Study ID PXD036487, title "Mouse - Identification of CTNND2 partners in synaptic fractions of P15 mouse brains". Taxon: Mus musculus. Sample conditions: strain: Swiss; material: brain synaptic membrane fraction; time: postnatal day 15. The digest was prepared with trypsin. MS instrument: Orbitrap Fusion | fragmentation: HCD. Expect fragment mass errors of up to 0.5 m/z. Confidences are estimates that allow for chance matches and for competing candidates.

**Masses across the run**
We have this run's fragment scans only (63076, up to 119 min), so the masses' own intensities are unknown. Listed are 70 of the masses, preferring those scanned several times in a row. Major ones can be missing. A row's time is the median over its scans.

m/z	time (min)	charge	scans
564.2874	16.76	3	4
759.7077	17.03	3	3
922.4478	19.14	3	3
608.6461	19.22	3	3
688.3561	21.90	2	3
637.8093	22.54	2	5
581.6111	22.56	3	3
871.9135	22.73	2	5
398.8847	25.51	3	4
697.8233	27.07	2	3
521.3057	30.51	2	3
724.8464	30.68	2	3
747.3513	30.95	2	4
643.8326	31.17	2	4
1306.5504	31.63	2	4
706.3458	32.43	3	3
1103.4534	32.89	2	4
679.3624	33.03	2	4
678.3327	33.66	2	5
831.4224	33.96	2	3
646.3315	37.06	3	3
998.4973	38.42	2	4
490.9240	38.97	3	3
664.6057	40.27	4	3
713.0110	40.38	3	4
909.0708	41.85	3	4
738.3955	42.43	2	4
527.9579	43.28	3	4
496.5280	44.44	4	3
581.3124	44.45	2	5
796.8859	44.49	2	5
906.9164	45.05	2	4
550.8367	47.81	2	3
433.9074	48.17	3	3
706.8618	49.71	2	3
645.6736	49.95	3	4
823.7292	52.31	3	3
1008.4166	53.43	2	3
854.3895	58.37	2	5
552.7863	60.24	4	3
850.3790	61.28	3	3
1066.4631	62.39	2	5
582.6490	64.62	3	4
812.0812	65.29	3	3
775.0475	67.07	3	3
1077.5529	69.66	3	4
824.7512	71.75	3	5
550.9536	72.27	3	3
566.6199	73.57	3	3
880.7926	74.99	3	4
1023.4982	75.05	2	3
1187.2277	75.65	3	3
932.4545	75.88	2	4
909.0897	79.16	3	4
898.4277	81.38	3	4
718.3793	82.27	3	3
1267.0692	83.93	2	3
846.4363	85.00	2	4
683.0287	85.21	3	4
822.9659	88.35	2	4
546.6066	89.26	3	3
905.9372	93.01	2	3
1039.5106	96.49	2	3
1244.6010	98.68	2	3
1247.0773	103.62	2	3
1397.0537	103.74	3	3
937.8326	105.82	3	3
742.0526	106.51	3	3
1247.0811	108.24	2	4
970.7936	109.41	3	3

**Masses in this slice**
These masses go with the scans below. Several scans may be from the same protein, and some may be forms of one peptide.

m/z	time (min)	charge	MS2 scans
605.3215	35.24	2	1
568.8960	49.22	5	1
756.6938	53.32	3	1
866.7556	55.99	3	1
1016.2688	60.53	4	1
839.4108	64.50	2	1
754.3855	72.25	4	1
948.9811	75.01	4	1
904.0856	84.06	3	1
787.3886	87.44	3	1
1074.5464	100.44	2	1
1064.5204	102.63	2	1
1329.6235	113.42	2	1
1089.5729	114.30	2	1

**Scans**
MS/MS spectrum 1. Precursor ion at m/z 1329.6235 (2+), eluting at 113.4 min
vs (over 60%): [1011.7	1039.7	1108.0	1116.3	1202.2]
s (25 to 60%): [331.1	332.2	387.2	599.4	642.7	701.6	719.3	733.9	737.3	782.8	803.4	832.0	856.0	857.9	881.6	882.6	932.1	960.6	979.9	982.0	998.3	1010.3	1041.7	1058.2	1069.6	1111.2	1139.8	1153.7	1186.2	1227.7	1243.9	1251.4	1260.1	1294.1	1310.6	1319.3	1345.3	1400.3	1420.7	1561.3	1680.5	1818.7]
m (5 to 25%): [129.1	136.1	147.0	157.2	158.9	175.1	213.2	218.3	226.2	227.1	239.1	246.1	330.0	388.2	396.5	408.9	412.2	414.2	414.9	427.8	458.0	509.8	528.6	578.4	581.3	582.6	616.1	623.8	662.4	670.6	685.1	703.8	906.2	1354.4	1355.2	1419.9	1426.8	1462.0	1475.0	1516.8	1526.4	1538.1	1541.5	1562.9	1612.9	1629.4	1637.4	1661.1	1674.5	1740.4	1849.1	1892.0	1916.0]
Annotation: no ion series assigned
Call: no reliable match

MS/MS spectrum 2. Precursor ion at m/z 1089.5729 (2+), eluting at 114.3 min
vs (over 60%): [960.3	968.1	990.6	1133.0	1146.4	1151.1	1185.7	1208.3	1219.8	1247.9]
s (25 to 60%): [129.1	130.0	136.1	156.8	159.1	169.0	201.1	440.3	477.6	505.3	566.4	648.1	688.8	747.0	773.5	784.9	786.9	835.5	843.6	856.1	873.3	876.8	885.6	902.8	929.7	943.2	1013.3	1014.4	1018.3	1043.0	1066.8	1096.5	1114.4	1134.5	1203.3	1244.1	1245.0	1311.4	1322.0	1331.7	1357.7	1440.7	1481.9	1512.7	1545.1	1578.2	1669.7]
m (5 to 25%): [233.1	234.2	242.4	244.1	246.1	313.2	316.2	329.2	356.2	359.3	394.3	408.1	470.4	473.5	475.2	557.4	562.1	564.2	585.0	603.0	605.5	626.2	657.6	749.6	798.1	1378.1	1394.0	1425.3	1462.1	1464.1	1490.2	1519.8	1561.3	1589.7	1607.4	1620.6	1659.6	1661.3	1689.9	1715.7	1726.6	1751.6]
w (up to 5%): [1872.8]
Annotation: no ion series assigned
Call: no reliable match

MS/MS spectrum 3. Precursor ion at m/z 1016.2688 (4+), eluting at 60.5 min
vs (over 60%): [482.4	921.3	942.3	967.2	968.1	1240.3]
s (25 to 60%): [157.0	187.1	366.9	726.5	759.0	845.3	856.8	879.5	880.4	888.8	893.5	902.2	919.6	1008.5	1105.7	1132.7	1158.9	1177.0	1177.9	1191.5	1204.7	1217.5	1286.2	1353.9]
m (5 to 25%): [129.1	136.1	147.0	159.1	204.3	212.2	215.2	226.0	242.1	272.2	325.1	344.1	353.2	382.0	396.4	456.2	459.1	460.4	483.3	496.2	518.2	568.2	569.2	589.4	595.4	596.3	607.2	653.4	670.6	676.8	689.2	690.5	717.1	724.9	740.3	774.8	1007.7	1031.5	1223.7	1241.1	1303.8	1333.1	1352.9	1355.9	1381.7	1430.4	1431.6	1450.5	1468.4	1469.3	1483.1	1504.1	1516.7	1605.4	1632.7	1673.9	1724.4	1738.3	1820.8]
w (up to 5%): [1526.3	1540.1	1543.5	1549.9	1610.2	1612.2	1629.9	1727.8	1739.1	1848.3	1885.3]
Annotation: no ion series assigned
Call: unknown

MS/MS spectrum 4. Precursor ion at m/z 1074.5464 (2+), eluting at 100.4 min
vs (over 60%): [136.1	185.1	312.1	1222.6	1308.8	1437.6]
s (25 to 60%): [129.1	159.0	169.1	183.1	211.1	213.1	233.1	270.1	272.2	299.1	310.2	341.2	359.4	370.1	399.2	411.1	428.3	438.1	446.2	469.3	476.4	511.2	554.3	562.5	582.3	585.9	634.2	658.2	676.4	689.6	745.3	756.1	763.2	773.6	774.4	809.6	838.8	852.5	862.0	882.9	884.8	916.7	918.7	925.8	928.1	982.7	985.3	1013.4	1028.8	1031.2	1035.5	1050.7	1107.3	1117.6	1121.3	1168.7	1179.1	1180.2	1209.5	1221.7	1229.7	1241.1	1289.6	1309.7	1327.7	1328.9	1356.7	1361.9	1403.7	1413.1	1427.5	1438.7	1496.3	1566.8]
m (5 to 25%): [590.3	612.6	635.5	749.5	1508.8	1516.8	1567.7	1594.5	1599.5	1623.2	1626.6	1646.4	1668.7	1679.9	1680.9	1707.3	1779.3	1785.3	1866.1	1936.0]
Annotation: 359.4 (y3+ +ALR) | 446.2 (y4+ +S) | 658.2 (y6+ +LV) | 773.6 (y7+ +D) | 1035.5 (y9+ +FD) | 1221.7 (y11+ +GE) | 1308.8 (y12+ +S) | 1437.6 (y13+ +E) | 1566.8 (y14+ +E) | 1679.9 (y15+ +L) | 1936.0 (y19+) | 213.1 (b2+ +VL) | 341.2 (b4+ +AG) | 469.3 (b6+ +GA) | 582.3 (b7+ +L) | 185.1 (a2+) | 370.1 (a5+) | 1309.7 (y12+ isotope) | 1438.7 (y13+ isotope) | 1567.7 (y14+ isotope) | 1680.9 (y15+ isotope)
Call: VLAGGALEESGEFDDLVSALR (99%)

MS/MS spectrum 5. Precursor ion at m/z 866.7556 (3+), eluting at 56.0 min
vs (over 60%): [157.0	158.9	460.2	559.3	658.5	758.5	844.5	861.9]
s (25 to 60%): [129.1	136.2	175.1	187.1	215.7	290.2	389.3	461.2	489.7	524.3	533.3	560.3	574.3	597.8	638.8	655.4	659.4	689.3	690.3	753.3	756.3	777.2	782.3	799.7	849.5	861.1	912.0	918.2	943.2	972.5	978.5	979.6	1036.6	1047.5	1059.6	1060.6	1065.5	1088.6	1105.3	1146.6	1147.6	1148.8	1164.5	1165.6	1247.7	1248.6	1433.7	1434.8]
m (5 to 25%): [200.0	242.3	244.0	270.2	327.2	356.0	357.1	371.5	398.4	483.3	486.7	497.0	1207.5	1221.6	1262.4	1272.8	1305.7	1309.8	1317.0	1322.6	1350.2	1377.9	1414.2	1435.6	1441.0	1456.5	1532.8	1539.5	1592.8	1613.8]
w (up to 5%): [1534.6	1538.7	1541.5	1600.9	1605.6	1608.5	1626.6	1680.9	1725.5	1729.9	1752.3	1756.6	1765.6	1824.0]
Annotation: 175.1 (y1+ +R) | 290.2 (y2+ +D) | 389.3 (y3+ +V) | 460.2 (y4+ +A) | 559.3 (y5+ +V) | 658.5 (y6+ +V) | 844.5 (y8+ +SV) | 972.5 (y9+ +Q) | 486.7 (y9++) | 1059.6 (y10+ +S) | 1146.6 (y11+ +S) | 1247.7 (y12+ +T) | 689.3 (y13++ +E) | 1433.7 (y14+ +G) | 1532.8 (y15+ +V) | 574.3 (b5+) | 849.5 (b7+ +FQ) | 978.5 (b8+ +E) | 489.7 (b8++) | 1065.5 (b9+ +S) | 533.3 (b9++) | 1164.5 (b10+ +V) | 1221.6 (b11+ +G) | 1538.7 (b14+ +ETS) | 1105.3 (b21++) | 1047.5 (b9-H2O+) | 129.1 (a1+) | 560.3 (y5+ isotope) | 659.4 (y6+ isotope) | 1147.6 (y11+ isotope) | 1248.6 (y12+ isotope) | 1434.8 (y14+ isotope)
Call: RQMASFQESVGETSSQSVVVAVDR picked at isotope +1 (95%)

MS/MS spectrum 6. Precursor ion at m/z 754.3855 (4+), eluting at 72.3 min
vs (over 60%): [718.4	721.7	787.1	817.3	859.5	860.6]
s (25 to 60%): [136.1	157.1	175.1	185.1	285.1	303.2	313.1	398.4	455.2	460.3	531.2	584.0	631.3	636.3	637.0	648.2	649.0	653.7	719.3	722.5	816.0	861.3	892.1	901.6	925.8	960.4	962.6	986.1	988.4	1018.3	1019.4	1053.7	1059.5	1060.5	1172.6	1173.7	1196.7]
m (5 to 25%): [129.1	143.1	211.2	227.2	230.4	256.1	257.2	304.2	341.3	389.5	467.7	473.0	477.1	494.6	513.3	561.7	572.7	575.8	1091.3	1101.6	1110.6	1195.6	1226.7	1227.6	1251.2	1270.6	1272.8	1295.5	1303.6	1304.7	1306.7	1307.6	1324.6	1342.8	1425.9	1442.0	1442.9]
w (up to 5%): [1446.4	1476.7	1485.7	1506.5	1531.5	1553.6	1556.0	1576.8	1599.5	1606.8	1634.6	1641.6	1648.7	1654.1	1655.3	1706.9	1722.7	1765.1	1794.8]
Annotation: 175.1 (y1+ +R) | 303.2 (y2+ +K) | 631.3 (y6+) | 718.4 (y7+ +S) | 817.3 (y8+ +V) | 1101.6 (y11+ +GNL) | 636.3 (y13++ +GL) | 1442.0 (y15+ +GL) | 721.7 (y15++) | 787.1 (y16++ +M) | 1018.3 (y20++) | 1053.7 (y21++ +A) | 455.2 (b9++) | 584.0 (b12++ +AGE) | 1295.5 (b13+ +E) | 648.2 (b13++) | 1442.9 (b14+ +F) | 816.0 (b16++ +MG) | 986.1 (b20++) | 157.1 (y1-H2O+) | 285.1 (y2-H2O+) | 256.1 (b3-H2O+) | 892.1 (b18-H2O++) | 962.6 (y29+++ or b10-H2O+) | 719.3 (y7+ isotope)
Call: EGSLKGHSLAGEEFMGLGLGNLVSGGVDKR (99%)

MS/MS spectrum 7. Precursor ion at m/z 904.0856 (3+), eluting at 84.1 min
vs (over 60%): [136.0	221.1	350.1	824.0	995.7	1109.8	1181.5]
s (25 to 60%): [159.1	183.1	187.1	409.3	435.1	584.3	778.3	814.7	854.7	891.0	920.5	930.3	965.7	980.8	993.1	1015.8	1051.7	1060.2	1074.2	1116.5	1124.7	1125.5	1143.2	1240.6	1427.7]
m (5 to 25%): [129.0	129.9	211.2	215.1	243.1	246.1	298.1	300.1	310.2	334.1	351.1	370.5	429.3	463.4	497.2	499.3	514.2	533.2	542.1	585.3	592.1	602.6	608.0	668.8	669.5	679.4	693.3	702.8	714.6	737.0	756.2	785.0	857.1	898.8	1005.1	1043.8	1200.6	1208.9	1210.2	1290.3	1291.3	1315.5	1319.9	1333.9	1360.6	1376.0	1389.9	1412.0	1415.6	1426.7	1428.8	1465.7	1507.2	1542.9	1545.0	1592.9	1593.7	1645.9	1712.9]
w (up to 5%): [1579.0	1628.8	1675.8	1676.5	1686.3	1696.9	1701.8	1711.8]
Annotation: 246.1 (y2+ +VK) | 409.3 (y3+ +Y) | 679.4 (y6+ +GNV) | 778.3 (y7+ +V) | 1200.6 (y11+) | 1427.7 (y13+ +NL) | 714.6 (y13++) | 1542.9 (y14+ +D) | 1645.9 (y15+ +C) | 930.3 (y17++ +NV) | 995.7 (y18++ +M) | 1060.2 (y19++ +E) | 1124.7 (y20++ +E) | 1181.5 (y21++ +I) | 221.1 (b2+ +YG) | 350.1 (b3+ +E) | 592.1 (b5+ +IE) | 756.2 (b13++) | 1628.8 (y15-NH3+) | 693.3 (a6+) | 136.0 (imm Y) | 351.1 (b3+ isotope) | 1428.8 (y13+ isotope)
Call: YGEIEEMNVCDNLGDHLVGNVYVK (99%)

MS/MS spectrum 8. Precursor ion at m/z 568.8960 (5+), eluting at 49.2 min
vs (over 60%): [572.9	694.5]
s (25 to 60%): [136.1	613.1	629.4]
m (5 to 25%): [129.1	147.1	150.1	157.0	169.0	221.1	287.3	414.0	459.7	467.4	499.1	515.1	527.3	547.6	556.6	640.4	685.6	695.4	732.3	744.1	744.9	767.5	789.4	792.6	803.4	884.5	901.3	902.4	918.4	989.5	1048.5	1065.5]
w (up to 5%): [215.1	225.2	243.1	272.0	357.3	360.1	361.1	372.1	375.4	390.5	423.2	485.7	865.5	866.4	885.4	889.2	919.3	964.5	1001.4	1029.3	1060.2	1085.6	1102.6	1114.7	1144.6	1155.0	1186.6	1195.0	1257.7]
Annotation: 272.0 (y2+ +PR) | 884.5 (y9+) | 556.6 (y11++ +AR) | 613.1 (y12++ +L) | 694.5 (y13++ +Y) | 744.1 (y14++ +V) | 792.6 (y15++ +P) | 515.1 (b8++) | 572.9 (b9++ +D) | 629.4 (b10++ +L) | 865.5 (b14++) | 767.5 (b6-H2O+) | 129.1 (a1+) | 157.0 (y1-H2O+ or b2++) | 685.6 (b17+++ or y13-H2O++) | 136.1 (imm Y) | 885.4 (y9+ isotope)
Call: RRAWNTEDDLPVYLARPGSAAQTPR (99%)

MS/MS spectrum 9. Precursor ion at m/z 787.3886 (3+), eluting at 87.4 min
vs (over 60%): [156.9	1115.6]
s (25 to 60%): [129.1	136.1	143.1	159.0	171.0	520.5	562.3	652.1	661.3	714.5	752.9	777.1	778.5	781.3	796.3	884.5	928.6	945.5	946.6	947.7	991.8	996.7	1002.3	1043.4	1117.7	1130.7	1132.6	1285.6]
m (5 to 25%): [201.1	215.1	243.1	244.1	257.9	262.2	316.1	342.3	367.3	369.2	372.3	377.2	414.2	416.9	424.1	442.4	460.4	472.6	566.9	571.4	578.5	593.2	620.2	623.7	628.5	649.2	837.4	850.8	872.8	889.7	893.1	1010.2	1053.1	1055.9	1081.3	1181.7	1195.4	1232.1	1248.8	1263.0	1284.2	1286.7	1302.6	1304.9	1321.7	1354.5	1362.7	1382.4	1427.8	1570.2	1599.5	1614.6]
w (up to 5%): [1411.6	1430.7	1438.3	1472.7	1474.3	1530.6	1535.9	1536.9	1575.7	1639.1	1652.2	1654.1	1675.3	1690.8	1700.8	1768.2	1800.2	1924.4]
Annotation: 562.3 (y6+) | 661.3 (y7+ +V) | 945.5 (y10+ +GNL) | 1115.6 (y12+ +GL) | 1285.6 (y14+ +GL) | 781.3 (b8+) | 1132.6 (b11+ +FM[+15.9949]G) | 566.9 (b11++) | 623.7 (b12++ +L) | 1302.6 (b13+ +G) | 1472.7 (b15+ +LG) | 850.8 (b17++ +NL) | 129.1 (y1-H2O+) | 1690.8 (y17-H2O+) | 377.2 (b4-H2O+) | 262.2 (y2+ or b6++) | 652.1 (b13++ or b7+) | 946.6 (y10+ isotope) | 1286.7 (y14+ isotope)
Call: GHSLAGEEFM[+15.9949]GLGLGNLVSGGVDK (99%)

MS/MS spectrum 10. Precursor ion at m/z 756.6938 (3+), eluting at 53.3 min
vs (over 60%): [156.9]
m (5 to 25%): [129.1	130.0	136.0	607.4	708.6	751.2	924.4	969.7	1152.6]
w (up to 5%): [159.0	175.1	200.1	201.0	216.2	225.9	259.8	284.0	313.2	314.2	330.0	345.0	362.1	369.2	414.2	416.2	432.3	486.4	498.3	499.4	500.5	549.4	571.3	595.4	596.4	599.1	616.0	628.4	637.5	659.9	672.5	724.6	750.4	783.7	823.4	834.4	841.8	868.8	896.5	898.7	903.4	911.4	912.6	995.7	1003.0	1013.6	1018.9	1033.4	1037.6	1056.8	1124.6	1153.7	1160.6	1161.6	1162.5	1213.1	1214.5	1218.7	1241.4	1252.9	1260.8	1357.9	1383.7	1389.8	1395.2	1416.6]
Annotation: 175.1 (y1+ +R) | 432.3 (y3+ +KE) | 823.4 (y6+ +DIY) | 924.4 (y7+ +T) | 1037.6 (y8+ +L) | 1152.6 (y9+ +D) | 969.7 (y15++) | 751.2 (b6+) | 156.9 (y1-H2O+) | 414.2 (y3-H2O+) | 136.0 (imm Y) | 159.0 (imm W) | 1153.7 (y9+ isotope)
Call: ENSPHWEHVDLTDIYKER (99%)

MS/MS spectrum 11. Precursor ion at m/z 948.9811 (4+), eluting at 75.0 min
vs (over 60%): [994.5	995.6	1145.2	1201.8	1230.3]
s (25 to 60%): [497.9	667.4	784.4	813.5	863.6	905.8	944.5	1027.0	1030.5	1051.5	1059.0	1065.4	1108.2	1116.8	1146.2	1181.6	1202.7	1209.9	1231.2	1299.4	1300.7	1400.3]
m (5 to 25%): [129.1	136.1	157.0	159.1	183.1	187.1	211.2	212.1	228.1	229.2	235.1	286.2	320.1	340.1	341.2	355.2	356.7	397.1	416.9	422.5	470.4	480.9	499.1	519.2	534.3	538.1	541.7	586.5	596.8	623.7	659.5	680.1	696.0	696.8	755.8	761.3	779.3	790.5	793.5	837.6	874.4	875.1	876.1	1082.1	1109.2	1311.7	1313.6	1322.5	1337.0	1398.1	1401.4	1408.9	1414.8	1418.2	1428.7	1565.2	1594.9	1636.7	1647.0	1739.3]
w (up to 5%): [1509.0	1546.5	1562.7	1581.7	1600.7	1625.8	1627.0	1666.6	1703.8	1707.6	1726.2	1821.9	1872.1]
Annotation: 784.4 (y7+) | 994.5 (y9+ +PI) | 497.9 (y9++) | 667.4 (y13++) | 696.0 (y14++ +G) | 875.1 (y18++) | 659.5 (y21+++ +GGI) | 320.1 (b3+ +GDF) | 586.5 (b10++) | 1299.4 (b11+ +Q) | 1703.8 (b15+) | 1116.8 (b21++) | 1145.2 (b22++ +G) | 1201.8 (b23++ +L) | 1230.3 (b24++ +G) | 1562.7 (b31++) | 129.1 (y1-H2O+) | 1414.8 (y29-H2O++) | 944.5 (p-H2O++++) | 995.6 (y9+ isotope)
Call: GDFFPPERPQQLPHGLGGIGMGLGPGGQPIDANHLSK picked at isotope +1 (45%); alternatively GDFFPPERPQQ[+0.9840]LPHGLGGIGMGLGPGGQPIDANHLSK (30%); alternatively GDFFPPERPQ[+0.9840]QLPHGLGGIGMGLGPGGQPIDANHLSK (10%)

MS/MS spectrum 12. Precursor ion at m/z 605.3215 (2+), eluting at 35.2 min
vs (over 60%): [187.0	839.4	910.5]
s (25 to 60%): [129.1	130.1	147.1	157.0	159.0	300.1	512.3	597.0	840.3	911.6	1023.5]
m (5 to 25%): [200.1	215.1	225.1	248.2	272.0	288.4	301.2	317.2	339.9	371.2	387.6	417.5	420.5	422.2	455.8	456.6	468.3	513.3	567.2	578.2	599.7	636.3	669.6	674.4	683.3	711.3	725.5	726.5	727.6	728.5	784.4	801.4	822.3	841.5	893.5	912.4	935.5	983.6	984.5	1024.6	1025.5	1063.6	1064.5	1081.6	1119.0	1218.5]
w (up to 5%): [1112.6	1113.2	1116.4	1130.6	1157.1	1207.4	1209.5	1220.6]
Annotation: 147.1 (y1+ +K) | 422.2 (y3+ +FQ) | 578.2 (y4+ +R) | 725.5 (y5+ +F) | 839.4 (y6+ +N) | 420.5 (y6++) | 910.5 (y7+ +A) | 455.8 (y7++) | 1023.5 (y8+ +L) | 512.3 (y8++) | 187.0 (b2+ +GE) | 300.1 (b3+ +L) | 371.2 (b4+ +A) | 935.5 (b8+) | 1063.6 (b9+ +Q) | 129.1 (y1-H2O+) | 893.5 (y7-NH3+) | 159.0 (a2+) | 272.0 (a3+) | 468.3 (b5-NH3+ or b8++) | 840.3 (y6+ isotope) | 911.6 (y7+ isotope) | 1024.6 (y8+ isotope) | 1064.5 (b9+ isotope)
Call: GELANFRFQK (99%)

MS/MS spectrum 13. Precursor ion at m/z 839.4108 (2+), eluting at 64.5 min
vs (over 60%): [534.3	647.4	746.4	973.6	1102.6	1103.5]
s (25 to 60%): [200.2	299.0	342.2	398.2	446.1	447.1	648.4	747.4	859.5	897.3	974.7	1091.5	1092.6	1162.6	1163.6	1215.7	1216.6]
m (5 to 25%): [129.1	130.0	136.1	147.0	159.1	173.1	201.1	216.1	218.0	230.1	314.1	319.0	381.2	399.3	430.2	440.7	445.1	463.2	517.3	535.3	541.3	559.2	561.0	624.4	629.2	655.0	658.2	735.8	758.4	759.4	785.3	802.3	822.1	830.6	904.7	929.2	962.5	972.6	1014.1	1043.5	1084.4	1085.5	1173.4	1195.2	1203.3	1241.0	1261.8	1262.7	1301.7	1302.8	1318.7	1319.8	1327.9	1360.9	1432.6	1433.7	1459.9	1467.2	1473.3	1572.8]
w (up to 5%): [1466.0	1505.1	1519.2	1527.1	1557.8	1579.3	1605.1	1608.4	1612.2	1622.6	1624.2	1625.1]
Annotation: 147.0 (y1+ +K) | 447.1 (y4+ +NGE) | 534.3 (y5+ +S) | 647.4 (y6+ +I) | 746.4 (y7+ +V) | 859.5 (y8+ +L) | 973.6 (y9+ +N) | 1102.6 (y10+ +E) | 1215.7 (y11+ +L) | 1318.7 (y12+ +C) | 1432.6 (y13+ +N) | 463.2 (b5+) | 129.1 (y1-H2O+) | 517.3 (y5-NH3+) | 629.2 (y6-H2O+) | 1085.5 (y10-NH3+) | 1301.7 (y12-NH3+) | 1572.8 (y15-H2O+) | 342.2 (b4-H2O+) | 445.1 (b5-H2O+) | 446.1 (b5-NH3+) | 559.2 (b6-NH3+) | 802.3 (b8-NH3+) | 430.2 (y4-NH3+ or y8++) | 830.6 (p-H2O++) | 535.3 (y5+ isotope) | 648.4 (y6+ isotope) | 747.4 (y7+ isotope) | 974.7 (y9+ isotope) | 1103.5 (y10+ isotope) | 1216.6 (y11+ isotope) | 1302.8 (y12-NH3+ isotope) | 1319.8 (y12+ isotope)
Call: SGTNCLENLVISNGEK (99%)

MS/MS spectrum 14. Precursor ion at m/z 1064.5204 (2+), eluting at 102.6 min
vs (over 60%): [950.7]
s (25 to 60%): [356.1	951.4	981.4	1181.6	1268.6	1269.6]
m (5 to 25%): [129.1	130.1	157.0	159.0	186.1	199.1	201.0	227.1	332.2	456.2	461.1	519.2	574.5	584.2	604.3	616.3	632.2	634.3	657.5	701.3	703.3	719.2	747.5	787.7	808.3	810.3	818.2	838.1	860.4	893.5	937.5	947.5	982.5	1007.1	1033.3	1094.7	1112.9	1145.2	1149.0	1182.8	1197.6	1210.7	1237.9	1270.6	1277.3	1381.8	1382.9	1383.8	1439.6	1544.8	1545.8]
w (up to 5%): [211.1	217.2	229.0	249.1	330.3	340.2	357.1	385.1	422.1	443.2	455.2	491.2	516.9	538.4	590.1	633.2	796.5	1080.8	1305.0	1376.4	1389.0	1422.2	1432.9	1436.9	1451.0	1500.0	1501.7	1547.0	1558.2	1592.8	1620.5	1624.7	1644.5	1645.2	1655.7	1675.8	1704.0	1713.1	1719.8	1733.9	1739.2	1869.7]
Annotation: 332.2 (y3+ +GKK) | 461.1 (y4+ +E) | 574.5 (y5+ +I) | 703.3 (y6+ +E) | 818.2 (y7+ +D) | 981.4 (y8+ +Y) | 1094.7 (y9+ +I) | 1181.6 (y10+ +S) | 1268.6 (y11+ +S) | 1381.8 (y12+ +L) | 1544.8 (y13+ +Y) | 950.7 (y16++ +PEE) | 1007.1 (y17++ +L) | 229.0 (b2+ +DL) | 455.2 (b4+ +PE) | 584.2 (b5+ +E) | 747.5 (b6+ +Y) | 860.4 (b7+ +L) | 947.5 (b8+ +S) | 129.1 (y1-H2O+) | 443.2 (y4-H2O+) | 1655.7 (y14-H2O+) | 211.1 (b2-H2O+) | 201.0 (a2+) | 719.2 (a6+) | 982.5 (y8+ isotope) | 1182.8 (y10+ isotope) | 1269.6 (y11+ isotope) | 1382.9 (y12+ isotope) | 1545.8 (y13+ isotope)
Call: DLPEEYLSSIYDEIEGKK (99%)

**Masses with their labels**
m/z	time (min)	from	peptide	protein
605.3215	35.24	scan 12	GELANFRFQK	Arfgef2 (or a close relative)
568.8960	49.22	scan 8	RRAWNTEDDLPVYLARPGSAAQTPR	Crmp1
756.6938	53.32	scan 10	ENSPHWEHVDLTDIYKER	Grin2b
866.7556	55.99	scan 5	RQMASFQESVGETSSQSVVVAVDR picked at isotope +1	Arfgef2
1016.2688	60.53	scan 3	unknown	-
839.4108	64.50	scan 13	SGTNCLENLVISNGEK	Arfgef2
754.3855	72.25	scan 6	EGSLKGHSLAGEEFMGLGLGNLVSGGVDKR	Arfgef2
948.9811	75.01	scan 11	GDFFPPERPQQLPHGLGGIGMGLGPGGQPIDANHLSK picked at isotope +1 (modification uncertain)	Hnrnpm
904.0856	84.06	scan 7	YGEIEEMNVCDNLGDHLVGNVYVK	U2af1l4
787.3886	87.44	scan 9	GHSLAGEEFM[+15.9949]GLGLGNLVSGGVDK	Arfgef2
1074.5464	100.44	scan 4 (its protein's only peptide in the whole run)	VLAGGALEESGEFDDLVSALR	Daam2 (rests on one peptide)
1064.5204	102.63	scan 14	DLPEEYLSSIYDEIEGKK	Arfgef2
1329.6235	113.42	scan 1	unknown	-
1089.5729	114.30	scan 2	unknown	-

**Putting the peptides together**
- Scans 5, 6, 9, 12, 13 and 14: 6 peptides of Brefeldin A-inhibited guanine nucleotide-exchange protein 2 (Arfgef2, A2A5R2). These scans cover residues 816-833, 1029-1081, 1179-1188 and 1453-1468 of its 1792 residues. 1 of the peptides could also come from a close relative.